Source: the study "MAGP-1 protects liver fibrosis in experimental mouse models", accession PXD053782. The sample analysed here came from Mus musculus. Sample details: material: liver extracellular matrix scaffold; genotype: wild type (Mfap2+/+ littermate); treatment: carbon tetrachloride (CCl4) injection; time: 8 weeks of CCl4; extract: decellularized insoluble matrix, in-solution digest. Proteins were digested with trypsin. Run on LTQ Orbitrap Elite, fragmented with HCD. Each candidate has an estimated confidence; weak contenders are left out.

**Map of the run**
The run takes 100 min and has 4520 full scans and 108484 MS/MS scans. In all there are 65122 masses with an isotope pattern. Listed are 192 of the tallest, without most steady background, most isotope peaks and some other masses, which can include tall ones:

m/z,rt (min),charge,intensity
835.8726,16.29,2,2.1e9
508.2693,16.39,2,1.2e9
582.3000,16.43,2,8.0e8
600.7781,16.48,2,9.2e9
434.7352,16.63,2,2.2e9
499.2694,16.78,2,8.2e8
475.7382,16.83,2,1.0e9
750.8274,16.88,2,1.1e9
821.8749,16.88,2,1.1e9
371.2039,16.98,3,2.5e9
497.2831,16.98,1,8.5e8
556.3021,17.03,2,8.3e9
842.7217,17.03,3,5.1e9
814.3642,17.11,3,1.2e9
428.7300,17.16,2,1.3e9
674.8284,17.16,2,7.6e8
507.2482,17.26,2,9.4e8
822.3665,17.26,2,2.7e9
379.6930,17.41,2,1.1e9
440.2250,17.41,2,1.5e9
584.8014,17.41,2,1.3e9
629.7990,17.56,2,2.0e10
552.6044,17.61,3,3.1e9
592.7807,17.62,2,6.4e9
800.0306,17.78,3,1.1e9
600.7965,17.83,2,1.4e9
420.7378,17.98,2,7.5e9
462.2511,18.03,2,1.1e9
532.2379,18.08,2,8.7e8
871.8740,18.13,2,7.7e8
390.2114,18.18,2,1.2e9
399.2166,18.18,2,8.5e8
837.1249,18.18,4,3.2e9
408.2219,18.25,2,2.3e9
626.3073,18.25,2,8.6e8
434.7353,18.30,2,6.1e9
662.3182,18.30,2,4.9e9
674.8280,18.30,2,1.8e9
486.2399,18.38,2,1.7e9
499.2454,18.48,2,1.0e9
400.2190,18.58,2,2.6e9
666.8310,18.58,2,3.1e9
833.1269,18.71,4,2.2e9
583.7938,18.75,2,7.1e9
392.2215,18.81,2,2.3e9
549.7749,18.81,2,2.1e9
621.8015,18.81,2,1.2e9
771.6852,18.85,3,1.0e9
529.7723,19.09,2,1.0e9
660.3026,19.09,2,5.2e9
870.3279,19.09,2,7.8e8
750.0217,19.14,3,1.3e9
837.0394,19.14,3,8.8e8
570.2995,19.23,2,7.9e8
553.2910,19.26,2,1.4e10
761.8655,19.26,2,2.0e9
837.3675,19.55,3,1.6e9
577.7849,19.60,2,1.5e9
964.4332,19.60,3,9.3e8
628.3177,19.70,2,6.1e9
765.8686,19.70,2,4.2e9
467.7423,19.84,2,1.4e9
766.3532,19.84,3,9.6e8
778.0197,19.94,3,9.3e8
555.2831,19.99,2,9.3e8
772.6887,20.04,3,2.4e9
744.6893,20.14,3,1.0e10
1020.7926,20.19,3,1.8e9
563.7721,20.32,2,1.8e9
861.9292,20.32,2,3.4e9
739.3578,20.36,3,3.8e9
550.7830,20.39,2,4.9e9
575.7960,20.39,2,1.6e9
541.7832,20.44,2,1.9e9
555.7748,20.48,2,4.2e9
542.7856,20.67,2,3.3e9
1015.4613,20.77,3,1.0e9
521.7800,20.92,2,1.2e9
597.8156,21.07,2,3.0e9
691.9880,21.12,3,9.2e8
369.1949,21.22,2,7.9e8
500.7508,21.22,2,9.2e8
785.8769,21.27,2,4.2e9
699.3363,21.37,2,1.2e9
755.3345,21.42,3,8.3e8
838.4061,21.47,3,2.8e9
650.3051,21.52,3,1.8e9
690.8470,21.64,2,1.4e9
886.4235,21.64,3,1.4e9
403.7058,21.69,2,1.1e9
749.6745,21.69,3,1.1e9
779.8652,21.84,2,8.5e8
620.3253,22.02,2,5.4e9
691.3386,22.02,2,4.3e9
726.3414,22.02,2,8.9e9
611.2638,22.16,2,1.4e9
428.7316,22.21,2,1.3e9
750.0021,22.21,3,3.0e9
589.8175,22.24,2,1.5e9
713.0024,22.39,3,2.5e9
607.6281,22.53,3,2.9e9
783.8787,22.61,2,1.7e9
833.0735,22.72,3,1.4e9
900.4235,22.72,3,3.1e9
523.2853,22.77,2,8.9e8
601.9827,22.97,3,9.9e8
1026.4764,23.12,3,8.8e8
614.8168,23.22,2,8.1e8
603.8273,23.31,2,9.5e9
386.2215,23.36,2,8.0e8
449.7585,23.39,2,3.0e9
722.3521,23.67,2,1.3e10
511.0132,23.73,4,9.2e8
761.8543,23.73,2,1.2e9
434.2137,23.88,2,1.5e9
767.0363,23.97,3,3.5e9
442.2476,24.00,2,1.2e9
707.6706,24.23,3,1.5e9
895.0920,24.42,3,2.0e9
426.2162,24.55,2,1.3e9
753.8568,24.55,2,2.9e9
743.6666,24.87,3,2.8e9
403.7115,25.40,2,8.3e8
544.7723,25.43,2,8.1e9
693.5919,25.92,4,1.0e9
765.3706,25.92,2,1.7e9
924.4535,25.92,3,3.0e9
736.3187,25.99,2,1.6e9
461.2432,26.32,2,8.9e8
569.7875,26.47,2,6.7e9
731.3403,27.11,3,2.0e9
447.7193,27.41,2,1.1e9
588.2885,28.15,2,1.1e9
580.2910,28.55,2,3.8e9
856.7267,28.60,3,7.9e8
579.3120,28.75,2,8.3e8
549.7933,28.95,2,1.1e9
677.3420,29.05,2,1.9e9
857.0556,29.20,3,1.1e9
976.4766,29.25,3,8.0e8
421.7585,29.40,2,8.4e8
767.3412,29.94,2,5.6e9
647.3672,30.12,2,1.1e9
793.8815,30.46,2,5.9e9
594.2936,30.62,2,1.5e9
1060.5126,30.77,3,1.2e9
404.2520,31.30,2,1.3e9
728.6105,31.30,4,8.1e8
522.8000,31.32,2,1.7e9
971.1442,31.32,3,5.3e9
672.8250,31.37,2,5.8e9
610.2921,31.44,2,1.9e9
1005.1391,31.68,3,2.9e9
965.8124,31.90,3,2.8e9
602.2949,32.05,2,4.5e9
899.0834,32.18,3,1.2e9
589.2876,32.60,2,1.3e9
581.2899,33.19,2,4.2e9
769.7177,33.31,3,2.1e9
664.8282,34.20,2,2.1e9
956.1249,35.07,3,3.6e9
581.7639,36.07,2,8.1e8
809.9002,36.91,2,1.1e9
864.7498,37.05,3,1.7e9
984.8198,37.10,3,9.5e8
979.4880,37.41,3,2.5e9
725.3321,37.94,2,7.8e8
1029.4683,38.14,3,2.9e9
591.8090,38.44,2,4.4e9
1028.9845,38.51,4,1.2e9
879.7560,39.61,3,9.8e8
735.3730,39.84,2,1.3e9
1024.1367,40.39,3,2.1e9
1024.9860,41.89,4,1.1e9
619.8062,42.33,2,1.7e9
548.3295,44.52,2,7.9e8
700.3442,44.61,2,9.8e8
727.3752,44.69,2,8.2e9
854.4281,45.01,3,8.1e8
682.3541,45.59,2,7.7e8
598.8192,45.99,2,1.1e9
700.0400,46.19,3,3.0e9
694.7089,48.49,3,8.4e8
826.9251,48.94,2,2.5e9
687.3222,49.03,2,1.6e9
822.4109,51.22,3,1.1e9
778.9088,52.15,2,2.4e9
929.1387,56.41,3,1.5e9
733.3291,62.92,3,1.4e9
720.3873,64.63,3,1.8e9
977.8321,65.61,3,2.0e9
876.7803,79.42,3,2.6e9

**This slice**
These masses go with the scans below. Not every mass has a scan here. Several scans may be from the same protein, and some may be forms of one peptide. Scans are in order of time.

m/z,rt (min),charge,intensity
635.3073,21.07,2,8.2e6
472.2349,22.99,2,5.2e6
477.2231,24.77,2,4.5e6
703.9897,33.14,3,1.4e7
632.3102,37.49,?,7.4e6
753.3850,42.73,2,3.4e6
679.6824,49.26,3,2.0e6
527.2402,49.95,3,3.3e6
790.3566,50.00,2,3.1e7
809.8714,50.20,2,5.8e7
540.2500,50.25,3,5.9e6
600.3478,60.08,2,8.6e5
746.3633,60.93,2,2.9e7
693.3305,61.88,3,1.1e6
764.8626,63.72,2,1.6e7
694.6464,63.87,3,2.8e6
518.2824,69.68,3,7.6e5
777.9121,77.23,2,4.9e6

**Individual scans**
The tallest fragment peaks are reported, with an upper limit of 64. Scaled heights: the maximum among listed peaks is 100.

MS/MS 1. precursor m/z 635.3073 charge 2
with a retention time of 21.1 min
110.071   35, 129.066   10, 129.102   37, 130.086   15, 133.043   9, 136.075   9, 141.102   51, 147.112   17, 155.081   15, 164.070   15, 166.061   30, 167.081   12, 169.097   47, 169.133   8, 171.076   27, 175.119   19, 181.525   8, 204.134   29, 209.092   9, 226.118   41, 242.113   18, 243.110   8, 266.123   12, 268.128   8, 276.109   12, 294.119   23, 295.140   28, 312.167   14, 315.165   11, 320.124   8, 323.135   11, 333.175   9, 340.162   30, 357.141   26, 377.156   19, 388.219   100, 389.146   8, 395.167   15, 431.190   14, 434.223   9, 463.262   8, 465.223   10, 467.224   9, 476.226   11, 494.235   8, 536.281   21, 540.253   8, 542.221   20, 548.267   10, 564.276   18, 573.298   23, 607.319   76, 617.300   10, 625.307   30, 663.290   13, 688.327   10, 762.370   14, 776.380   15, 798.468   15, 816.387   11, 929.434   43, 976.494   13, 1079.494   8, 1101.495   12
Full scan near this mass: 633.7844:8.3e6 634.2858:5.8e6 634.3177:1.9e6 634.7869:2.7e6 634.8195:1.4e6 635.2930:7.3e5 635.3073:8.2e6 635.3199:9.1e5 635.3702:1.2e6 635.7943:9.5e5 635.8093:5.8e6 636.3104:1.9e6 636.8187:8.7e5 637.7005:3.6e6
Peptide: (+27.99)-HQTVLDNTEGK (confidence 90%)
Peaks accounted for:
110.071   35 (H immonium), 129.066   10 (n/a), 129.102   37 (y1-H2O+), 130.086   15 (y1-NH3+), 133.043   9 (n/a), 136.075   9 (n/a), 141.102   51 (n/a), 147.112   17 (y1+), 155.081   15 (n/a), 164.070   15 (n/a), 166.061   30 (b1+), 167.081   12 (n/a), 169.097   47 (n/a), 169.133   8 (n/a), 171.076   27 (n/a), 175.119   19 (n/a), 181.525   8 (n/a), 204.134   29 (y2+), 209.092   9 (n/a), 226.118   41 (n/a), 242.113   18 (n/a), 243.110   8 (n/a), 266.123   12 (a2+), 268.128   8 (n/a), 276.109   12 (b2-H2O+), 294.119   23 (b2+), 295.140   28 (n/a), 312.167   14 (n/a), 315.165   11 (y3-H2O+), 320.124   8 (n/a), 323.135   11 (n/a), 333.175   9 (y3+), 340.162   30 (n/a), 357.141   26 (n/a), 377.156   19 (b3-H2O+), 388.219   100 (n/a), 389.146   8 (n/a), 395.167   15 (b3+), 431.190   14 (n/a), 434.223   9 (y4+), 463.262   8 (n/a), 465.223   10 (n/a), 467.224   9 (n/a), 476.226   11 (b4-H2O+), 494.235   8 (b4+), 536.281   21 (n/a), 540.253   8 (n/a), 542.221   20 (n/a), 548.267   10 (y5+), 564.276   18 (n/a), 573.298   23 (n/a), 607.319   76 (b5+), 617.300   10 (n/a), 625.307   30 (n/a), 663.290   13 (y6+), 688.327   10 (n/a), 762.370   14 (n/a), 776.380   15 (y7+), 798.468   15 (n/a), 816.387   11 (n/a), 929.434   43 (n/a), 976.494   13 (y9+), 1079.494   8 (n/a), 1101.495   12 (n/a)

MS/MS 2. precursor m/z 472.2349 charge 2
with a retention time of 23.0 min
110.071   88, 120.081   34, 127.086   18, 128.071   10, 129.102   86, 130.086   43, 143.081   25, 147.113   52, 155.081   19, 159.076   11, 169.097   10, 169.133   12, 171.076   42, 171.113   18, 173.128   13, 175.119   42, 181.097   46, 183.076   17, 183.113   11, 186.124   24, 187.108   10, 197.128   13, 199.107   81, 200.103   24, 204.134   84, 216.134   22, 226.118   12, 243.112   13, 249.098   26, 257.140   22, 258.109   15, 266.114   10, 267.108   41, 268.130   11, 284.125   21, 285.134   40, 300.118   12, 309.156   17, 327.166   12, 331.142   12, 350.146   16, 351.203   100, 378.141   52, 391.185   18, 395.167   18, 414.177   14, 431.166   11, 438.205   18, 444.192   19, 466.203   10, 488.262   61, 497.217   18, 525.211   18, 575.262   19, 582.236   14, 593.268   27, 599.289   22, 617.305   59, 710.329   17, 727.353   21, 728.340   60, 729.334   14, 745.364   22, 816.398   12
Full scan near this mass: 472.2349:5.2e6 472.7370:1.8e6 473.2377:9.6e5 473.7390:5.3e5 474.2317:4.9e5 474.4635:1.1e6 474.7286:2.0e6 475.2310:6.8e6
Peptide: (+27.99)-VAQEHFGK (confidence 90%)
Peaks accounted for:
110.071   88 (H immonium), 120.081   34 (F immonium), 127.086   18 (n/a), 128.071   10 (b1+), 129.102   86 (y1-H2O+), 130.086   43 (y1-NH3+), 143.081   25 (n/a), 147.113   52 (y1+), 155.081   19 (n/a), 159.076   11 (n/a), 169.097   10 (n/a), 169.133   12 (n/a), 171.076   42 (n/a), 171.113   18 (a2+), 173.128   13 (n/a), 175.119   42 (n/a), 181.097   46 (b2-H2O+), 183.076   17 (n/a), 183.113   11 (n/a), 186.124   24 (y2-H2O+), 187.108   10 (y2-NH3+), 197.128   13 (n/a), 199.107   81 (b2+), 200.103   24 (int(AQ)), 204.134   84 (y2+), 216.134   22 (n/a), 226.118   12 (n/a), 243.112   13 (n/a), 249.098   26 (int(EH-H2O)), 257.140   22 (int(HF-CO)), 258.109   15 (int(QE)), 266.114   10 (n/a), 267.108   41 (int(EH)), 268.130   11 (n/a), 284.125   21 (n/a), 285.134   40 (int(HF)), 300.118   12 (n/a), 309.156   17 (y5++), 327.166   12 (b3+), 331.142   12 (n/a), 350.146   16 (n/a), 351.203   100 (y3+), 378.141   52 (n/a), 391.185   18 (n/a), 395.167   18 (int(QEH)), 414.177   14 (int(EHF)), 431.166   11 (n/a), 438.205   18 (n/a), 444.192   19 (n/a), 466.203   10 (int(AQEH)), 488.262   61 (y4+), 497.217   18 (n/a), 525.211   18 (n/a), 575.262   19 (b5-H2O+), 582.236   14 (n/a), 593.268   27 (b5+), 599.289   22 (y5-H2O+), 617.305   59 (y5+), 710.329   17 (n/a), 727.353   21 (y6-H2O+), 728.340   60 (y6-NH3+), 729.334   14 (n/a), 745.364   22 (y6+), 816.398   12 (y7+)

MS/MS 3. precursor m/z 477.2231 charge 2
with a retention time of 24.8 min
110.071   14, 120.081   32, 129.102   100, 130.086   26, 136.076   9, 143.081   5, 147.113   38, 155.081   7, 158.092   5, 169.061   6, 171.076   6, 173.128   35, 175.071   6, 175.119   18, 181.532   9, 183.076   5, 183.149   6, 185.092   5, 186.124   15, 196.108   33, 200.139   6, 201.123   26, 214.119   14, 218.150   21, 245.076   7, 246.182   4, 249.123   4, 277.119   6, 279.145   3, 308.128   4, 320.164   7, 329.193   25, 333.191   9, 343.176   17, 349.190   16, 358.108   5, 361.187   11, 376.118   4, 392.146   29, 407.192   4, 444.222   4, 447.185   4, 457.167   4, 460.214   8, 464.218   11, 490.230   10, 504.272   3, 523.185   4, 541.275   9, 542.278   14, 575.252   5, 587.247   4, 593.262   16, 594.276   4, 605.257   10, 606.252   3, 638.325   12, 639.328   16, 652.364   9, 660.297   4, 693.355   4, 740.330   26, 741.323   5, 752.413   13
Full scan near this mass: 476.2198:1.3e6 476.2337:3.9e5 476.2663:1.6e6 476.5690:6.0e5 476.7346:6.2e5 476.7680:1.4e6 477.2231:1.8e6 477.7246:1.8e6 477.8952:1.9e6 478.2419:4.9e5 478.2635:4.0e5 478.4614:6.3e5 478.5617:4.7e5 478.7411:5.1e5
Peptide: (+27.99)-GKFEDMAK (confidence 90%)
Peaks accounted for:
110.071   14 (n/a), 120.081   32 (F immonium), 129.102   100 (y1-H2O+), 130.086   26 (y1-NH3+), 136.076   9 (n/a), 143.081   5 (n/a), 147.113   38 (y1+), 155.081   7 (n/a), 158.092   5 (n/a), 169.061   6 (n/a), 171.076   6 (n/a), 173.128   35 (n/a), 175.071   6 (n/a), 175.119   18 (n/a), 181.532   9 (n/a), 183.076   5 (n/a), 183.149   6 (n/a), 185.092   5 (n/a), 186.124   15 (a2+), 196.108   33 (b2-H2O+), 200.139   6 (y2-H2O+), 201.123   26 (y2-NH3+), 214.119   14 (b2+), 218.150   21 (y2+), 245.076   7 (int(ED)), 246.182   4 (n/a), 249.123   4 (int(FE-CO)), 277.119   6 (int(FE)), 279.145   3 (n/a), 308.128   4 (n/a), 320.164   7 (n/a), 329.193   25 (n/a), 333.191   9 (a3+), 343.176   17 (b3-H2O+), 349.190   16 (y3+), 358.108   5 (int(EDM-H2O)), 361.187   11 (b3+), 376.118   4 (int(EDM)), 392.146   29 (int(FED)), 407.192   4 (n/a), 444.222   4 (n/a), 447.185   4 (n/a), 457.167   4 (n/a), 460.214   8 (n/a), 464.218   11 (y4+), 490.230   10 (b4+), 504.272   3 (n/a), 523.185   4 (int(FEDM)), 541.275   9 (n/a), 542.278   14 (n/a), 575.252   5 (y5-H2O+), 587.247   4 (b5-H2O+), 593.262   16 (y5+), 594.276   4 (n/a), 605.257   10 (b5+), 606.252   3 (n/a), 638.325   12 (n/a), 639.328   16 (n/a), 652.364   9 (n/a), 660.297   4 (n/a), 693.355   4 (n/a), 740.330   26 (y6+), 741.323   5 (n/a), 752.413   13 (n/a)

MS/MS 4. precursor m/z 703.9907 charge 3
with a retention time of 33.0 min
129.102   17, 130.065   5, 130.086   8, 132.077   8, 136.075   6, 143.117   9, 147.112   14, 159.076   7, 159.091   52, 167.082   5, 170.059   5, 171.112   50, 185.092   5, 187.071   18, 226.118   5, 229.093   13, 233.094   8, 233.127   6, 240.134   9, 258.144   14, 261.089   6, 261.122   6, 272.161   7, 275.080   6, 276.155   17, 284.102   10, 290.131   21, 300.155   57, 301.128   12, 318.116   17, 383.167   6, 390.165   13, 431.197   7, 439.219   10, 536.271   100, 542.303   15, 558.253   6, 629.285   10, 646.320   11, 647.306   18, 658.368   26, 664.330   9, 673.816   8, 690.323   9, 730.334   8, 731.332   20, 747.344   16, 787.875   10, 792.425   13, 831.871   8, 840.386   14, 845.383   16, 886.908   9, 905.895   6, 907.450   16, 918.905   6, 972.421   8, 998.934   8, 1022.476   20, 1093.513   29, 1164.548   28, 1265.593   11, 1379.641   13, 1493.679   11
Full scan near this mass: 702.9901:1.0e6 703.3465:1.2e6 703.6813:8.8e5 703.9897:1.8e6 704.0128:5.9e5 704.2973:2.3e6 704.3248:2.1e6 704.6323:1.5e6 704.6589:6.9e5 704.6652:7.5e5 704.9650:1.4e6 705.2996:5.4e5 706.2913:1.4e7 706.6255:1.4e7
Peptide: LGEMWNNTAADDKQPYEK (confidence 99%)
Peaks accounted for:
129.102   17 (y1-H2O+), 130.065   5 (n/a), 130.086   8 (y1-NH3+), 132.077   8 (n/a), 136.075   6 (Y immonium), 143.117   9 (a2+), 147.112   14 (y1+), 159.076   7 (int(GE-CO)), 159.091   52 (W immonium), 167.082   5 (n/a), 170.059   5 (n/a), 171.112   50 (b2+), 185.092   5 (n/a), 187.071   18 (int(GE)), 226.118   5 (int(QP)), 229.093   13 (int(NN)), 233.094   8 (int(EM-CO)), 233.127   6 (int(PY-CO)), 240.134   9 (n/a), 258.144   14 (y2-H2O+), 261.089   6 (int(EM)), 261.122   6 (int(PY)), 272.161   7 (a3+), 275.080   6 (n/a), 276.155   17 (y2+), 284.102   10 (n/a), 290.131   21 (n/a), 300.155   57 (b3+), 301.128   12 (int(WN)), 318.116   17 (n/a), 383.167   6 (n/a), 390.165   13 (int(PYE)), 431.197   7 (b4+), 439.219   10 (y3+), 536.271   100 (y4+), 542.303   15 (n/a), 558.253   6 (n/a), 629.285   10 (n/a), 646.320   11 (y5-H2O+), 647.306   18 (y5-NH3+), 658.368   26 (n/a), 664.330   9 (y5+), 673.816   8 (n/a), 690.323   9 (y12++), 730.334   8 (n/a), 731.332   20 (n/a), 747.344   16 (y13++), 787.875   10 (n/a), 792.425   13 (y6+), 831.871   8 (y14-NH3++), 840.386   14 (y14++), 845.383   16 (n/a), 886.908   9 (n/a), 905.895   6 (y15++), 907.450   16 (y7+), 918.905   6 (n/a), 972.421   8 (n/a), 998.934   8 (y17++), 1022.476   20 (y8+), 1093.513   29 (y9+), 1164.548   28 (y10+), 1265.593   11 (y11+), 1379.641   13 (y12+), 1493.679   11 (y13+)

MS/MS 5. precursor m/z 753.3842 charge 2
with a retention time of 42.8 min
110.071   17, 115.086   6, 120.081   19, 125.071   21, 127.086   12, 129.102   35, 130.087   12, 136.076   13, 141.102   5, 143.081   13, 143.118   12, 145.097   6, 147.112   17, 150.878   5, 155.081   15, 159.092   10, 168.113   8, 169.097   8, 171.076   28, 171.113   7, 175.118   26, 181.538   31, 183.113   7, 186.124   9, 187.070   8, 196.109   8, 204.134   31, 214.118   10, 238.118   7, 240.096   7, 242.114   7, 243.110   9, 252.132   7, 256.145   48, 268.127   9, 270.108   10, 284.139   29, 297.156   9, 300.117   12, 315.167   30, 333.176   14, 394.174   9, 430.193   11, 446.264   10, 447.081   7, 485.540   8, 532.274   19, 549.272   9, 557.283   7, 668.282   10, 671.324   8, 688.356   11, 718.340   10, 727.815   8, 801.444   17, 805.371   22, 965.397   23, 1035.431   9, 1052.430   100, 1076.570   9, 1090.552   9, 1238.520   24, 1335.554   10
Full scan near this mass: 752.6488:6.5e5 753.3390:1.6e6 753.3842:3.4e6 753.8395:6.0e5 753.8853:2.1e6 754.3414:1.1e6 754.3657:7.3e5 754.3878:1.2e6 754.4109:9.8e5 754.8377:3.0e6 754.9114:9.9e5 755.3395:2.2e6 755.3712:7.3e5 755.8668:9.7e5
Peptide: (+27.99)-KGTDFQLNQLEGK (confidence 65%); alternatively K(+27.99)GTDFQLNQLEGK (confidence 10%); alternatively KGT(+27.99)DFQLNQLEGK (confidence 5%)
The fragments leave the site open.
Fragments explained for the leading candidate:
110.071   17 (n/a), 115.086   6 (n/a), 120.081   19 (F immonium), 125.071   21 (n/a), 127.086   12 (n/a), 129.102   35 (a1+), 130.087   12 (y1-NH3+), 136.076   13 (n/a), 141.102   5 (n/a), 143.081   13 (n/a), 143.118   12 (n/a), 145.097   6 (n/a), 147.112   17 (y1+), 150.878   5 (n/a), 155.081   15 (n/a), 159.092   10 (n/a), 168.113   8 (n/a), 169.097   8 (n/a), 171.076   28 (n/a), 171.113   7 (n/a), 175.118   26 (n/a), 181.538   31 (n/a), 183.113   7 (n/a), 186.124   9 (a2+), 187.070   8 (n/a), 196.109   8 (b2-H2O+), 204.134   31 (y2+), 214.118   10 (b2+), 238.118   7 (n/a), 240.096   7 (n/a), 242.114   7 (n/a), 243.110   9 (n/a), 252.132   7 (n/a), 256.145   48 (n/a), 268.127   9 (n/a), 270.108   10 (n/a), 284.139   29 (n/a), 297.156   9 (b3-H2O+), 300.117   12 (n/a), 315.167   30 (b3+), 333.176   14 (y3+), 394.174   9 (n/a), 430.193   11 (b4+), 446.264   10 (y4+), 447.081   7 (n/a), 485.540   8 (n/a), 532.274   19 (n/a), 549.272   9 (n/a), 557.283   7 (n/a), 668.282   10 (n/a), 671.324   8 (n/a), 688.356   11 (y6+), 718.340   10 (n/a), 727.815   8 (n/a), 801.444   17 (y7+), 805.371   22 (n/a), 965.397   23 (n/a), 1035.431   9 (n/a), 1052.430   100 (n/a), 1076.570   9 (y9+), 1090.552   9 (n/a), 1238.520   24 (n/a), 1335.554   10 (n/a)

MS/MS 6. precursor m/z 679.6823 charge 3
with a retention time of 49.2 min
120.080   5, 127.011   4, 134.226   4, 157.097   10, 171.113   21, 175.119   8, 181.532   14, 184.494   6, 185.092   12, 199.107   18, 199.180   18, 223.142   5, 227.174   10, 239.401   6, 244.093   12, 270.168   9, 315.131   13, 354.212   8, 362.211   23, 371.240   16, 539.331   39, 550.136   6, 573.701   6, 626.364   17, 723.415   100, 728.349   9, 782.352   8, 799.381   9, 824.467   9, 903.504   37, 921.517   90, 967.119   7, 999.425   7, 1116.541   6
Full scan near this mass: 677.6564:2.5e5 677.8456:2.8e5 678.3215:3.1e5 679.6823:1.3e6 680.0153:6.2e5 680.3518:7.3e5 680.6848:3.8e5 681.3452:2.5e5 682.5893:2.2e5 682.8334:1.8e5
Peptide: LLEENEAMSVPTPSPAPVR (confidence 99%)
Peaks accounted for:
120.080   5 (n/a), 127.011   4 (n/a), 134.226   4 (n/a), 157.097   10 (int(PS-CO)), 171.113   21 (int(PT-CO)), 175.119   8 (y1+), 181.532   14 (n/a), 184.494   6 (n/a), 185.092   12 (int(PS)), 199.107   18 (int(PT)), 199.180   18 (a2+), 223.142   5 (n/a), 227.174   10 (b2+), 239.401   6 (n/a), 244.093   12 (int(EN)), 270.168   9 (y5++), 315.131   13 (int(NEA)), 354.212   8 (y3-NH3+), 362.211   23 (y7++), 371.240   16 (y3+), 539.331   39 (y5+), 550.136   6 (n/a), 573.701   6 (n/a), 626.364   17 (y6+), 723.415   100 (y7+), 728.349   9 (b6+), 782.352   8 (b7-NH3+), 799.381   9 (b7+), 824.467   9 (y8+), 903.504   37 (y9-H2O+), 921.517   90 (y9+), 967.119   7 (n/a), 999.425   7 (n/a), 1116.541   6 (n/a)

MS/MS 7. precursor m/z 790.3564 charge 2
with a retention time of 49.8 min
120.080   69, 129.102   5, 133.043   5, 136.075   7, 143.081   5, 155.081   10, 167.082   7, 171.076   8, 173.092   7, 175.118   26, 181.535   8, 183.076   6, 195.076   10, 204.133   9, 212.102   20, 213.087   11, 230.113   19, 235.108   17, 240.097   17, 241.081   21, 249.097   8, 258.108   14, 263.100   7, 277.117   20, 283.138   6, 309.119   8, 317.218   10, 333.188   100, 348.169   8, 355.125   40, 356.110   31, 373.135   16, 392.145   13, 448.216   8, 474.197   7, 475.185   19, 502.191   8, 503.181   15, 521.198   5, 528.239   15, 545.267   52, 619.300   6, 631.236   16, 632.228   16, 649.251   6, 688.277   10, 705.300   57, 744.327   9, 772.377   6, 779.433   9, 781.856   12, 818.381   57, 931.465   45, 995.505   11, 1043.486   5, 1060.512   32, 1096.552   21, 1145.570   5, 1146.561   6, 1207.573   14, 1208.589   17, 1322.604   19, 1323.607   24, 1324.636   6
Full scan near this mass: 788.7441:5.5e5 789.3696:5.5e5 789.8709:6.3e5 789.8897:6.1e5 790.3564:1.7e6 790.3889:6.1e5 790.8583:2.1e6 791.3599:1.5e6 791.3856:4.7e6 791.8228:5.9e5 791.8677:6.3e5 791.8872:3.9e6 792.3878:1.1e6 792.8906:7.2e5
Peptide: QEDFELLC(+57.02)PDGTR (confidence 99%)
Peaks accounted for:
120.080   69 (F immonium), 129.102   5 (n/a), 133.043   5 (C(cam) immonium), 136.075   7 (n/a), 143.081   5 (n/a), 155.081   10 (n/a), 167.082   7 (n/a), 171.076   8 (n/a), 173.092   7 (n/a), 175.118   26 (y1+), 181.535   8 (n/a), 183.076   6 (n/a), 195.076   10 (n/a), 204.133   9 (n/a), 212.102   20 (n/a), 213.087   11 (int(PD)), 230.113   19 (a2+), 235.108   17 (int(DF-CO)), 240.097   17 (b2-H2O+), 241.081   21 (b2-NH3+), 249.097   8 (n/a), 258.108   14 (b2+), 263.100   7 (int(DF)), 277.117   20 (int(FE)), 283.138   6 (n/a), 309.119   8 (n/a), 317.218   10 (n/a), 333.188   100 (y3+), 348.169   8 (n/a), 355.125   40 (b3-H2O+), 356.110   31 (b3-NH3+), 373.135   16 (b3+), 392.145   13 (int(EDF)), 448.216   8 (y4+), 474.197   7 (n/a), 475.185   19 (n/a), 502.191   8 (b4-H2O+), 503.181   15 (b4-NH3+), 521.198   5 (n/a), 528.239   15 (y5-NH3+), 545.267   52 (y5+), 619.300   6 (n/a), 631.236   16 (b5-H2O+), 632.228   16 (n/a), 649.251   6 (b5+), 688.277   10 (y6-NH3+), 705.300   57 (y6+), 744.327   9 (b6-H2O+), 772.377   6 (n/a), 779.433   9 (n/a), 781.856   12 (n/a), 818.381   57 (y7+), 931.465   45 (y8+), 995.505   11 (n/a), 1043.486   5 (y9-NH3+), 1060.512   32 (y9+), 1096.552   21 (n/a), 1145.570   5 (n/a), 1146.561   6 (n/a), 1207.573   14 (y10+), 1208.589   17 (n/a), 1322.604   19 (y11+), 1323.607   24 (y11+ isotope), 1324.636   6 (n/a)

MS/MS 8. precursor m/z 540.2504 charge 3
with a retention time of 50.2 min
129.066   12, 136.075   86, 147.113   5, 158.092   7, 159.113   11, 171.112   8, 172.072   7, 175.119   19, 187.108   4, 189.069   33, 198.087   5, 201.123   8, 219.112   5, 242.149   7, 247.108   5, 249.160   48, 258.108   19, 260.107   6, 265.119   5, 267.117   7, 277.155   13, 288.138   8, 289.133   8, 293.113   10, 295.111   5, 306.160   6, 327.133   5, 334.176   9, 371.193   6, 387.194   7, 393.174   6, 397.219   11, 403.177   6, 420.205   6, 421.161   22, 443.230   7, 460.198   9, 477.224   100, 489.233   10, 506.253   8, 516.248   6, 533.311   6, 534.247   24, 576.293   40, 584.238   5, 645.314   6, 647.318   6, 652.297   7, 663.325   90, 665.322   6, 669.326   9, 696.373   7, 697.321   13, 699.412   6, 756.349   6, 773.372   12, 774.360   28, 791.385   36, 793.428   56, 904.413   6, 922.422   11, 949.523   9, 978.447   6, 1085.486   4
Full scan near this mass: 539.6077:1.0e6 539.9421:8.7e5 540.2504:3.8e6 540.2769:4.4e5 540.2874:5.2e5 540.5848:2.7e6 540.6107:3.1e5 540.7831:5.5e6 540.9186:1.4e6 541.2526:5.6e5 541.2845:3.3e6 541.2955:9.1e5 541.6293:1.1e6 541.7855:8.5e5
Peptide: YLGAEYMQSVGNMR (confidence 99%)
Peaks accounted for:
129.066   12 (int(GA)), 136.075   86 (Y immonium), 147.113   5 (n/a), 158.092   7 (y1-NH3+), 159.113   11 (int(SV-CO)), 171.112   8 (int(LG)), 172.072   7 (int(GN)), 175.119   19 (y1+), 187.108   4 (int(SV)), 189.069   33 (n/a), 198.087   5 (n/a), 201.123   8 (n/a), 219.112   5 (n/a), 242.149   7 (int(LGA)), 247.108   5 (n/a), 249.160   48 (a2+), 258.108   19 (int(GAE)), 260.107   6 (int(MQ)), 265.119   5 (int(EY-CO)), 267.117   7 (int(YM-CO)), 277.155   13 (b2+), 288.138   8 (n/a), 289.133   8 (y2-NH3+), 293.113   10 (int(EY)), 295.111   5 (int(YM)), 306.160   6 (y2+), 327.133   5 (n/a), 334.176   9 (b3+), 371.193   6 (int(LGAE)), 387.194   7 (y7-H2O++), 393.174   6 (n/a), 397.219   11 (n/a), 403.177   6 (y3-NH3+), 420.205   6 (y3+), 421.161   22 (n/a), 443.230   7 (n/a), 460.198   9 (y4-NH3+), 477.224   100 (y4+), 489.233   10 (n/a), 506.253   8 (n/a), 516.248   6 (b5-H2O+), 533.311   6 (n/a), 534.247   24 (n/a), 576.293   40 (y5+), 584.238   5 (n/a), 645.314   6 (y6-H2O+), 647.318   6 (n/a), 652.297   7 (n/a), 663.325   90 (y6+), 665.322   6 (n/a), 669.326   9 (a6+), 696.373   7 (n/a), 697.321   13 (b6+), 699.412   6 (n/a), 756.349   6 (n/a), 773.372   12 (y7-H2O+), 774.360   28 (y7-NH3+), 791.385   36 (y7+), 793.428   56 (n/a), 904.413   6 (y8-H2O+), 922.422   11 (y8+), 949.523   9 (n/a), 978.447   6 (n/a), 1085.486   4 (y9+)
Probably co-isolated: MGVPYC(+57.02)IIK (2+), giving y1+ 147.113, b2+ 189.069, b3+ 288.138, y4+ 533.311, y5+ 696.373, y6+ 793.428, y8+ 949.523

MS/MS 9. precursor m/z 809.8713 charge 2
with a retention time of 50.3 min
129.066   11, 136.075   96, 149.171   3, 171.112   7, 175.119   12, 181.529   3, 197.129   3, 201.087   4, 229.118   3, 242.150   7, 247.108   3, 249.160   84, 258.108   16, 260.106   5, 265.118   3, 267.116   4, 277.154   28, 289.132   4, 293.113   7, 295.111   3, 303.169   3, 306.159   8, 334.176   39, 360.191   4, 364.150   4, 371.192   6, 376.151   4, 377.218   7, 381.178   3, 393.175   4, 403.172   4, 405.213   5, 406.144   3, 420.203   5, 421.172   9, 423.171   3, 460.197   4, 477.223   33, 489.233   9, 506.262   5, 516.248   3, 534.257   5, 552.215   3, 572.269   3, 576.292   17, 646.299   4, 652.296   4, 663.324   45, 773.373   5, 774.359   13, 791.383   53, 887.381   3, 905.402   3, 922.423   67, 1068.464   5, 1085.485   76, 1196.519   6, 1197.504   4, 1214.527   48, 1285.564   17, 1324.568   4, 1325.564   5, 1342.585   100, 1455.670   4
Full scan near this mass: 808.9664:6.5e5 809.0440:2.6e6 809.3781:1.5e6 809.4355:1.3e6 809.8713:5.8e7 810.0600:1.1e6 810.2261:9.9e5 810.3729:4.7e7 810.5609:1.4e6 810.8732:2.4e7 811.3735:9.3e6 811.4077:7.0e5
Same neutral mass as scan 8, in a different charge state and at about the same time. The peaks in common include scan 8's y2+, y3+, y4+, y5+, y6+, y7+, y8+ and y9+.
Peptide: YLGAEYMQSVGNMR (confidence 99%)
Peaks accounted for:
129.066   11 (int(GA)), 136.075   96 (Y immonium), 149.171   3 (n/a), 171.112   7 (int(LG)), 175.119   12 (y1+), 181.529   3 (n/a), 197.129   3 (n/a), 201.087   4 (int(AE)), 229.118   3 (n/a), 242.150   7 (int(LGA)), 247.108   3 (n/a), 249.160   84 (a2+), 258.108   16 (int(GAE)), 260.106   5 (int(MQ)), 265.118   3 (int(EY-CO)), 267.116   4 (int(YM-CO)), 277.154   28 (b2+), 289.132   4 (y2-NH3+), 293.113   7 (int(EY)), 295.111   3 (int(YM)), 303.169   3 (n/a), 306.159   8 (y2+), 334.176   39 (b3+), 360.191   4 (n/a), 364.150   4 (int(AEY)), 371.192   6 (int(LGAE)), 376.151   4 (n/a), 377.218   7 (a4+), 381.178   3 (n/a), 393.175   4 (n/a), 403.172   4 (y3-NH3+), 405.213   5 (b4+), 406.144   3 (n/a), 420.203   5 (y3+), 421.172   9 (int(GAEY)), 423.171   3 (int(YMQ)), 460.197   4 (y4-NH3+), 477.223   33 (y4+), 489.233   9 (n/a), 506.262   5 (a5+), 516.248   3 (b5-H2O+), 534.257   5 (b5+), 552.215   3 (int(EYMQ)), 572.269   3 (n/a), 576.292   17 (y5+), 646.299   4 (y6-NH3+), 652.296   4 (n/a), 663.324   45 (y6+), 773.373   5 (y7-H2O+), 774.359   13 (y7-NH3+), 791.383   53 (y7+), 887.381   3 (n/a), 905.402   3 (y8-NH3+), 922.423   67 (y8+), 1068.464   5 (y9-NH3+), 1085.485   76 (y9+), 1196.519   6 (y10-H2O+), 1197.504   4 (y10-NH3+), 1214.527   48 (y10+), 1285.564   17 (y11+), 1324.568   4 (y12-H2O+), 1325.564   5 (y12-NH3+), 1342.585   100 (y12+), 1455.670   4 (y13+)

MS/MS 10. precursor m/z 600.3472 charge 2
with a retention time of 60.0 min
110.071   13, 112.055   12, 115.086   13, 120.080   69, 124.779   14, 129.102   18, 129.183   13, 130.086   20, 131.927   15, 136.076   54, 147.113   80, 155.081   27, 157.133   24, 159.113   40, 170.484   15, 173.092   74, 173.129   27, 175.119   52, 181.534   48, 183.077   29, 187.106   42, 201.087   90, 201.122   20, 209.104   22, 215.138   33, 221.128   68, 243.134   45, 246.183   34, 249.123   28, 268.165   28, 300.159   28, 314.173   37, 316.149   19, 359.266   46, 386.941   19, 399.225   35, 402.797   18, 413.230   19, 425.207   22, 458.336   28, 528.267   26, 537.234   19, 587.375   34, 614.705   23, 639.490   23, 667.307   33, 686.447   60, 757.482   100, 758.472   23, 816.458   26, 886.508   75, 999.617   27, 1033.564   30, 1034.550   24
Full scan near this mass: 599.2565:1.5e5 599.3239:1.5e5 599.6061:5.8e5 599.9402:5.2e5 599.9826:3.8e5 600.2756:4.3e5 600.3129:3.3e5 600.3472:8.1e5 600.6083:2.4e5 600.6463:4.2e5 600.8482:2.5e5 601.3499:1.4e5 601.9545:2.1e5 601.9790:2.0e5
Peptide: EALEAVEVLVK (confidence 99%)
Peaks accounted for:
110.071   13 (n/a), 112.055   12 (n/a), 115.086   13 (n/a), 120.080   69 (n/a), 124.779   14 (n/a), 129.102   18 (y1-H2O+), 129.183   13 (n/a), 130.086   20 (y1-NH3+), 131.927   15 (n/a), 136.076   54 (n/a), 147.113   80 (y1+), 155.081   27 (n/a), 157.133   24 (n/a), 159.113   40 (n/a), 170.484   15 (n/a), 173.092   74 (a2+), 173.129   27 (n/a), 175.119   52 (n/a), 181.534   48 (n/a), 183.077   29 (b2-H2O+), 187.106   42 (n/a), 201.087   90 (b2+), 201.122   20 (n/a), 209.104   22 (n/a), 215.138   33 (int(LE-CO)), 221.128   68 (n/a), 243.134   45 (int(LE)), 246.183   34 (y2+), 249.123   28 (n/a), 268.165   28 (n/a), 300.159   28 (n/a), 314.173   37 (b3+), 316.149   19 (n/a), 359.266   46 (y3+), 386.941   19 (n/a), 399.225   35 (int(AVEV)), 402.797   18 (n/a), 413.230   19 (n/a), 425.207   22 (b4-H2O+), 458.336   28 (y4+), 528.267   26 (n/a), 537.234   19 (n/a), 587.375   34 (y5+), 614.705   23 (n/a), 639.490   23 (n/a), 667.307   33 (n/a), 686.447   60 (y6+), 757.482   100 (y7+), 758.472   23 (n/a), 816.458   26 (n/a), 886.508   75 (y8+), 999.617   27 (y9+), 1033.564   30 (n/a), 1034.550   24 (n/a)

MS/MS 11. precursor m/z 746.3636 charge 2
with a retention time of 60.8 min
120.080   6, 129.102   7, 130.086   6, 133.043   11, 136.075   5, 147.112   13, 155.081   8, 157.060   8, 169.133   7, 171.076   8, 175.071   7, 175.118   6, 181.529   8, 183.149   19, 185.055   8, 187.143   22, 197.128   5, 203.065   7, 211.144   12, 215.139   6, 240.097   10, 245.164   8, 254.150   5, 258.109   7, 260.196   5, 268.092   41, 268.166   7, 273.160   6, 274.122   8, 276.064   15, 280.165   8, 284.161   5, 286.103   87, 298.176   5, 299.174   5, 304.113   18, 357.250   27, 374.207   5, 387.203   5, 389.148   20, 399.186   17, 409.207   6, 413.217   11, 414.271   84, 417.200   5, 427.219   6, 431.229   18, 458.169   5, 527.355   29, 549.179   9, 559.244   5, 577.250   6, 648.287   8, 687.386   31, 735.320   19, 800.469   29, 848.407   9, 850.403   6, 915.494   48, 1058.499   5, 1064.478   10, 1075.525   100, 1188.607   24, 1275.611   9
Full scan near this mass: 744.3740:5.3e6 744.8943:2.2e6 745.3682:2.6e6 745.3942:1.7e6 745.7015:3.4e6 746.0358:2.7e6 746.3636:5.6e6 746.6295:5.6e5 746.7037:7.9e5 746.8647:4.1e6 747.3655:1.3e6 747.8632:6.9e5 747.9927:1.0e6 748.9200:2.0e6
Peptide: N(+0.98)STLC(+57.02)DLC(+57.02)IGPLK (confidence 99%)
Peaks accounted for:
120.080   6 (n/a), 129.102   7 (y1-H2O+), 130.086   6 (y1-NH3+), 133.043   11 (C(cam) immonium), 136.075   5 (n/a), 147.112   13 (y1+), 155.081   8 (int(GP)), 157.060   8 (n/a), 169.133   7 (n/a), 171.076   8 (n/a), 175.071   7 (a2+), 175.118   6 (n/a), 181.529   8 (n/a), 183.149   19 (int(PL-CO)), 185.055   8 (b2-H2O+), 187.143   22 (int(TL-CO)), 197.128   5 (int(TL-H2O)), 203.065   7 (b2+), 211.144   12 (int(PL)), 215.139   6 (int(TL)), 240.097   10 (n/a), 245.164   8 (n/a), 254.150   5 (n/a), 258.109   7 (n/a), 260.196   5 (y2+), 268.092   41 (n/a), 268.166   7 (int(IGP)), 273.160   6 (n/a), 274.122   8 (int(LC(+57.02))), 276.064   15 (int(C(+57.02)D)), 280.165   8 (n/a), 284.161   5 (n/a), 286.103   87 (b3-H2O+), 298.176   5 (n/a), 299.174   5 (n/a), 304.113   18 (b3+), 357.250   27 (y3+), 374.207   5 (n/a), 387.203   5 (int(LC(+57.02)I)), 389.148   20 (int(LC(+57.02)D)), 399.186   17 (b4-H2O+), 409.207   6 (n/a), 413.217   11 (n/a), 414.271   84 (y4+), 417.200   5 (b4+), 427.219   6 (n/a), 431.229   18 (n/a), 458.169   5 (n/a), 527.355   29 (y5+), 549.179   9 (int(C(+57.02)DLC(+57.02))), 559.244   5 (n/a), 577.250   6 (n/a), 648.287   8 (n/a), 687.386   31 (y6+), 735.320   19 (n/a), 800.469   29 (y7+), 848.407   9 (n/a), 850.403   6 (n/a), 915.494   48 (y8+), 1058.499   5 (y9-NH3+), 1064.478   10 (n/a), 1075.525   100 (y9+), 1188.607   24 (y10+), 1275.611   9 (n/a)

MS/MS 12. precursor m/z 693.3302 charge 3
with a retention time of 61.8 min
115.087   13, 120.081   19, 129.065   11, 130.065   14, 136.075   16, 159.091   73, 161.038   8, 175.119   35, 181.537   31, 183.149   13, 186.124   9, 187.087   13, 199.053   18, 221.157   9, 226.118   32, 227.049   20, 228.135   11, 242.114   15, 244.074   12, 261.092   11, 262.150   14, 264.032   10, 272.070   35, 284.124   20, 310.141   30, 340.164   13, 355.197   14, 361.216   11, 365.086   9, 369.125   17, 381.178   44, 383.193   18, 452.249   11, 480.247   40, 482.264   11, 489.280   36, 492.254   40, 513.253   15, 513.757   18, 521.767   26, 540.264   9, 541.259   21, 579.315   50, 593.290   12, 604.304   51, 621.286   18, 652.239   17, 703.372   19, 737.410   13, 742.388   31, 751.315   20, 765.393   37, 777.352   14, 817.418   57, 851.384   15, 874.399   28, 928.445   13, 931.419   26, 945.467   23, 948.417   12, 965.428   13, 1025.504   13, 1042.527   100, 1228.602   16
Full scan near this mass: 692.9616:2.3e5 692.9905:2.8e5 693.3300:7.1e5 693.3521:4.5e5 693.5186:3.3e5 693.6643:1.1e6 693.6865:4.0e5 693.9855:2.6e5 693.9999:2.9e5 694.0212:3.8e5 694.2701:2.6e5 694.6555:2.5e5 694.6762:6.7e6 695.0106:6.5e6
Peptide: C(+57.02)Q(-17.03)PPDAVVWPQNVDQVSR (confidence 75%)
Peaks accounted for:
115.087   13 (n/a), 120.081   19 (n/a), 129.065   11 (n/a), 130.065   14 (n/a), 136.075   16 (n/a), 159.091   73 (W immonium), 161.038   8 (n/a), 175.119   35 (y1+), 181.537   31 (n/a), 183.149   13 (n/a), 186.124   9 (n/a), 187.087   13 (n/a), 199.053   18 (n/a), 221.157   9 (n/a), 226.118   32 (int(PQ)), 227.049   20 (n/a), 228.135   11 (int(QV)), 242.114   15 (n/a), 244.074   12 (a2+), 261.092   11 (n/a), 262.150   14 (y2+), 264.032   10 (n/a), 272.070   35 (b2+), 284.124   20 (int(PDA)), 310.141   30 (int(PPD)), 340.164   13 (int(PQN)), 355.197   14 (n/a), 361.216   11 (y3+), 365.086   9 (n/a), 369.125   17 (b3+), 381.178   44 (int(PPDA)), 383.193   18 (int(PDAV)), 452.249   11 (n/a), 480.247   40 (int(PPDAV)), 482.264   11 (int(PDAVV)), 489.280   36 (y4+), 492.254   40 (n/a), 513.253   15 (y9-NH3++), 513.757   18 (y9-NH3++ isotope), 521.767   26 (y9++), 540.264   9 (n/a), 541.259   21 (n/a), 579.315   50 (int(PPDAVV)), 593.290   12 (n/a), 604.304   51 (y5+), 621.286   18 (n/a), 652.239   17 (b6+), 703.372   19 (y6+), 737.410   13 (n/a), 742.388   31 (n/a), 751.315   20 (b7+), 765.393   37 (n/a), 777.352   14 (n/a), 817.418   57 (y7+), 851.384   15 (n/a), 874.399   28 (n/a), 928.445   13 (y8-NH3+), 931.419   26 (n/a), 945.467   23 (y8+), 948.417   12 (n/a), 965.428   13 (n/a), 1025.504   13 (y9-NH3+), 1042.527   100 (y9+), 1228.602   16 (y10+)

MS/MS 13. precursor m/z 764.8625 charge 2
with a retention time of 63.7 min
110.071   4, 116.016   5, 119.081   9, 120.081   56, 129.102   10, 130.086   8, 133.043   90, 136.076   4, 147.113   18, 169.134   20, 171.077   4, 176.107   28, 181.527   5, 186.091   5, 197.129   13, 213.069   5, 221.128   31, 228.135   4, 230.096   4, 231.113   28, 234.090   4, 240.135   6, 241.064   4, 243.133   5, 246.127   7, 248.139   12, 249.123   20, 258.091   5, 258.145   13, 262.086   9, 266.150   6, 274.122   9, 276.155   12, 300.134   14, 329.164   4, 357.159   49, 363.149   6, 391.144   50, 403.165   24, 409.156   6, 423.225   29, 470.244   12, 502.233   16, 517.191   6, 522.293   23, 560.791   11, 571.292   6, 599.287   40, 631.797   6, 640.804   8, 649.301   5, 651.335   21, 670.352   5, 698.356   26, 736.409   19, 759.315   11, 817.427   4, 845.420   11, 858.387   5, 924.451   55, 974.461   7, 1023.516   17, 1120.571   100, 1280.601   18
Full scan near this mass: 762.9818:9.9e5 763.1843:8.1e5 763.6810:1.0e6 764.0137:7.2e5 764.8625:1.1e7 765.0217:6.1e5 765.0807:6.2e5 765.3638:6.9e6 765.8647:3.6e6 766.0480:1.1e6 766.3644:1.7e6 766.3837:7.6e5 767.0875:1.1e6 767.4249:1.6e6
Peptide: FTC(+57.02)PVC(+57.02)LEVFEK (confidence 99%)
Peaks accounted for:
110.071   4 (n/a), 116.016   5 (n/a), 119.081   9 (n/a), 120.081   56 (F immonium), 129.102   10 (y1-H2O+), 130.086   8 (y1-NH3+), 133.043   90 (C(cam) immonium), 136.076   4 (n/a), 147.113   18 (y1+), 169.134   20 (int(PV-CO)), 171.077   4 (n/a), 176.107   28 (n/a), 181.527   5 (n/a), 186.091   5 (n/a), 197.129   13 (int(PV)), 213.069   5 (n/a), 221.128   31 (a2+), 228.135   4 (n/a), 230.096   4 (int(C(+57.02)P-CO)), 231.113   28 (b2-H2O+), 234.090   4 (int(TC(+57.02)-CO)), 240.135   6 (n/a), 241.064   4 (n/a), 243.133   5 (int(LE)), 246.127   7 (int(C(+57.02)L-CO)), 248.139   12 (n/a), 249.123   20 (b2+), 258.091   5 (int(C(+57.02)P)), 258.145   13 (y2-H2O+), 262.086   9 (int(TC(+57.02))), 266.150   6 (n/a), 274.122   9 (int(C(+57.02)L)), 276.155   12 (y2+), 300.134   14 (n/a), 329.164   4 (n/a), 357.159   49 (int(C(+57.02)PV)), 363.149   6 (n/a), 391.144   50 (b3-H2O+), 403.165   24 (int(C(+57.02)LE)), 409.156   6 (b3+), 423.225   29 (y3+), 470.244   12 (int(PVC(+57.02)L)), 502.233   16 (int(VC(+57.02)LE)), 517.191   6 (int(C(+57.02)PVC(+57.02))), 522.293   23 (y4+), 560.791   11 (y9++), 571.292   6 (n/a), 599.287   40 (int(PVC(+57.02)LE)), 631.797   6 (y10-H2O++), 640.804   8 (y10++), 649.301   5 (n/a), 651.335   21 (y5+), 670.352   5 (n/a), 698.356   26 (int(PVC(+57.02)LEV)), 736.409   19 (n/a), 759.315   11 (n/a), 817.427   4 (n/a), 845.420   11 (n/a), 858.387   5 (n/a), 924.451   55 (y7+), 974.461   7 (n/a), 1023.516   17 (y8+), 1120.571   100 (y9+), 1280.601   18 (y10+)

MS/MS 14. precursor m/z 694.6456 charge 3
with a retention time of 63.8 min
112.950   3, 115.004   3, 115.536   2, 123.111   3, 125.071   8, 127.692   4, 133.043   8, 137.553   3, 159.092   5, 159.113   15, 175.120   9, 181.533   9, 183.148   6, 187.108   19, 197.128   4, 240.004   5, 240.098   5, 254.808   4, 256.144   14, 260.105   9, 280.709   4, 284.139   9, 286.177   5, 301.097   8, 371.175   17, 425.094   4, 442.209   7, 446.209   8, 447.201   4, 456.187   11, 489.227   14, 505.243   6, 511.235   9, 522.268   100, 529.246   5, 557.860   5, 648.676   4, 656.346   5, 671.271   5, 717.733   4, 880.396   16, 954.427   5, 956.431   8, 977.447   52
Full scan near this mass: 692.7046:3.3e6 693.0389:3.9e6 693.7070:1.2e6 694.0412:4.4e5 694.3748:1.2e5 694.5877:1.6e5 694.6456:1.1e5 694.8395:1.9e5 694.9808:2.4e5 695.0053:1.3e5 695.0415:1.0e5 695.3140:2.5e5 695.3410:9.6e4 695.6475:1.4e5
Peptide: SVVC(+57.02)PIC(+57.02)ASMPWGDPSYR (confidence 90%)
Peaks accounted for:
112.950   3 (n/a), 115.004   3 (n/a), 115.536   2 (n/a), 123.111   3 (n/a), 125.071   8 (n/a), 127.692   4 (n/a), 133.043   8 (C(cam) immonium), 137.553   3 (n/a), 159.092   5 (W immonium), 159.113   15 (a2+), 175.120   9 (y1+), 181.533   9 (n/a), 183.148   6 (n/a), 187.108   19 (b2+), 197.128   4 (n/a), 240.004   5 (n/a), 240.098   5 (n/a), 254.808   4 (n/a), 256.144   14 (int(PW-CO)), 260.105   9 (int(VC(+57.02))), 280.709   4 (n/a), 284.139   9 (int(PW)), 286.177   5 (b3+), 301.097   8 (n/a), 371.175   17 (int(C(+57.02)PI)), 425.094   4 (n/a), 442.209   7 (n/a), 446.209   8 (b4+), 447.201   4 (n/a), 456.187   11 (int(PWGD)), 489.227   14 (y8++), 505.243   6 (y4-NH3+), 511.235   9 (n/a), 522.268   100 (y4+), 529.246   5 (int(PIC(+57.02)AS)), 557.860   5 (n/a), 648.676   4 (n/a), 656.346   5 (b6+), 671.271   5 (n/a), 717.733   4 (n/a), 880.396   16 (y7+), 954.427   5 (n/a), 956.431   8 (b9-H2O+), 977.447   52 (y8+)

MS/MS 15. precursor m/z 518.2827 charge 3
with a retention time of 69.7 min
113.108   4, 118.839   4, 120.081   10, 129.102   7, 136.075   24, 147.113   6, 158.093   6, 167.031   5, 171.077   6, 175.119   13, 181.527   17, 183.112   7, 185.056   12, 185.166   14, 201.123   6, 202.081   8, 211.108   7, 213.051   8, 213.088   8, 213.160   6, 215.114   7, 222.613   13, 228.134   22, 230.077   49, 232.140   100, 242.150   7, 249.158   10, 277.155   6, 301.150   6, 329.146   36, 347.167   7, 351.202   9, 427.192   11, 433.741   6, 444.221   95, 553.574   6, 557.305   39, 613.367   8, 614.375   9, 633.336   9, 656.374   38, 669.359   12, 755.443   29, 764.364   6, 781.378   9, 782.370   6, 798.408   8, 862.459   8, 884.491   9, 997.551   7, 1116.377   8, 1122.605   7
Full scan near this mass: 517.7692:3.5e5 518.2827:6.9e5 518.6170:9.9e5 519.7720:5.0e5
Peptide: DNVINLEVVLPDGR (confidence 99%)
Peaks accounted for:
113.108   4 (n/a), 118.839   4 (n/a), 120.081   10 (n/a), 129.102   7 (n/a), 136.075   24 (n/a), 147.113   6 (n/a), 158.093   6 (y1-NH3+), 167.031   5 (n/a), 171.077   6 (n/a), 175.119   13 (y1+), 181.527   17 (n/a), 183.112   7 (n/a), 185.056   12 (n/a), 185.166   14 (int(VI-CO)), 201.123   6 (n/a), 202.081   8 (a2+), 211.108   7 (n/a), 213.051   8 (b2-NH3+), 213.088   8 (int(PD)), 213.160   6 (int(VI)), 215.114   7 (y2-NH3+), 222.613   13 (y4++), 228.134   22 (int(IN)), 230.077   49 (b2+), 232.140   100 (y2+), 242.150   7 (n/a), 249.158   10 (n/a), 277.155   6 (n/a), 301.150   6 (a3+), 329.146   36 (b3+), 347.167   7 (y3+), 351.202   9 (n/a), 427.192   11 (y4-NH3+), 433.741   6 (y8-H2O++), 444.221   95 (y4+), 553.574   6 (n/a), 557.305   39 (y5+), 613.367   8 (n/a), 614.375   9 (n/a), 633.336   9 (n/a), 656.374   38 (y6+), 669.359   12 (b6+), 755.443   29 (y7+), 764.364   6 (n/a), 781.378   9 (b7-NH3+), 782.370   6 (n/a), 798.408   8 (b7+), 862.459   8 (n/a), 884.491   9 (y8+), 997.551   7 (n/a), 1116.377   8 (n/a), 1122.605   7 (n/a)

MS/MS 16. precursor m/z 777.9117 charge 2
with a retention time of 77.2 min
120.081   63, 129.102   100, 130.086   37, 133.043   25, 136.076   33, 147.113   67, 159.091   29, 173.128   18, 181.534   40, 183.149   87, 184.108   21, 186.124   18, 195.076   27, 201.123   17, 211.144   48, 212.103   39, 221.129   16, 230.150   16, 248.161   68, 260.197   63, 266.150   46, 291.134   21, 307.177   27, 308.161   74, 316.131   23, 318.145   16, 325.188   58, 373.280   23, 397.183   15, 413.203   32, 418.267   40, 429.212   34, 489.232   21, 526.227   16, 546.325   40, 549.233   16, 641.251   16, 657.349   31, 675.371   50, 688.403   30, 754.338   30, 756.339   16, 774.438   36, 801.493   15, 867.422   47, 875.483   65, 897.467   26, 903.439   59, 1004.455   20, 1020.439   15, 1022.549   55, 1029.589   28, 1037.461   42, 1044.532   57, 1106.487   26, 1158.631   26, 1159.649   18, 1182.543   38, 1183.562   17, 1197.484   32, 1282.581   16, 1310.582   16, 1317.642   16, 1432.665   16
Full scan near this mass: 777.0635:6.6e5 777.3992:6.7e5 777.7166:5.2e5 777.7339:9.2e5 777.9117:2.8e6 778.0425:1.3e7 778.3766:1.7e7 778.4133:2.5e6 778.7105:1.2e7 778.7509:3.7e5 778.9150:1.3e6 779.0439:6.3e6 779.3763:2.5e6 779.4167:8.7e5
Peptide: N(-17.03)NGKEDLIWEILK (confidence 35%); alternatively NN(-17.03)GKEDLIWEILK (confidence 35%)
The fragments leave the site open.
Fragments explained for the leading candidate:
120.081   63 (n/a), 129.102   100 (y1-H2O+), 130.086   37 (y1-NH3+), 133.043   25 (n/a), 136.076   33 (n/a), 147.113   67 (y1+), 159.091   29 (W immonium), 173.128   18 (n/a), 181.534   40 (n/a), 183.149   87 (n/a), 184.108   21 (n/a), 186.124   18 (n/a), 195.076   27 (n/a), 201.123   17 (n/a), 211.144   48 (n/a), 212.103   39 (n/a), 221.129   16 (n/a), 230.150   16 (n/a), 248.161   68 (n/a), 260.197   63 (y2+), 266.150   46 (n/a), 291.134   21 (n/a), 307.177   27 (n/a), 308.161   74 (n/a), 316.131   23 (n/a), 318.145   16 (n/a), 325.188   58 (n/a), 373.280   23 (y3+), 397.183   15 (b4+), 413.203   32 (n/a), 418.267   40 (n/a), 429.212   34 (int(IWE)), 489.232   21 (n/a), 526.227   16 (b5+), 546.325   40 (n/a), 549.233   16 (n/a), 641.251   16 (b6+), 657.349   31 (n/a), 675.371   50 (n/a), 688.403   30 (y5+), 754.338   30 (b7+), 756.339   16 (n/a), 774.438   36 (n/a), 801.493   15 (y6+), 867.422   47 (b8+), 875.483   65 (n/a), 897.467   26 (n/a), 903.439   59 (n/a), 1004.455   20 (n/a), 1020.439   15 (n/a), 1022.549   55 (n/a), 1029.589   28 (y8+), 1037.461   42 (n/a), 1044.532   57 (n/a), 1106.487   26 (n/a), 1158.631   26 (y9+), 1159.649   18 (n/a), 1182.543   38 (b10+), 1183.562   17 (n/a), 1197.484   32 (n/a), 1282.581   16 (n/a), 1310.582   16 (n/a), 1317.642   16 (n/a), 1432.665   16 (n/a)

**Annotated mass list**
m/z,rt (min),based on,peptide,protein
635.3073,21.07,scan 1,(+27.99)-HQTVLDNTEGK,Tf
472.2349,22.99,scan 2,(+27.99)-VAQEHFGK,Tf (or a close relative)
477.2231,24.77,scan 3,(+27.99)-GKFEDMAK,Hmgb1
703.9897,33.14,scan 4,LGEMWNNTAADDKQPYEK,Hmgb1
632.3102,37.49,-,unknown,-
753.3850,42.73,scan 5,(+27.99)-KGTDFQLNQLEGK (site uncertain),Tf
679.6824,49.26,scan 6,LLEENEAMSVPTPSPAPVR,Baiap2l1
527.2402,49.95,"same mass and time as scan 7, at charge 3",QEDFELLC(+57.02)PDGTR,Tf
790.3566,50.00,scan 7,QEDFELLC(+57.02)PDGTR,Tf
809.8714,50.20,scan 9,YLGAEYMQSVGNMR,Tf
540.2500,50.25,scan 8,YLGAEYMQSVGNMR,Tf
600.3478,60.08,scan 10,EALEAVEVLVK,Ckap5
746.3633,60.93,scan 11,N(+0.98)STLC(+57.02)DLC(+57.02)IGPLK,Tf
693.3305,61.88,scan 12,C(+57.02)Q(-17.03)PPDAVVWPQNVDQVSR (uncertain),"Ldhd, if the peptide is right"
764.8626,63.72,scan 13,FTC(+57.02)PVC(+57.02)LEVFEK,Rnf114
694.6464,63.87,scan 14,SVVC(+57.02)PIC(+57.02)ASMPWGDPSYR,Rnf114
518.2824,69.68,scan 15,DNVINLEVVLPDGR,Ldhd
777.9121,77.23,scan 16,N(-17.03)NGKEDLIWEILK (only a guess),"Tf, if the peptide is right"

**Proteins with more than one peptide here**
- Scans 1, 2, 5, 7, 8, 9 and 11: 6 peptides of Serotransferrin (Tf, Q921I1). These scans cover residues 122-134, 288-295, 513-525, 555-565, 576-588 and 668-681 of its 697 residues. 1 of the peptides could also come from a close relative. Scan 16 may belong here too.
- Scans 3 and 4: 2 peptides of High mobility group protein B1 (Hmgb1, P63158). These scans cover residues 58-65 and 129-146 of its 215 residues.
- Scans 13 and 14: 2 peptides of E3 ubiquitin-protein ligase RNF114 (Rnf114, Q9ET26). These scans cover residues 28-39 and 171-188 of its 229 residues.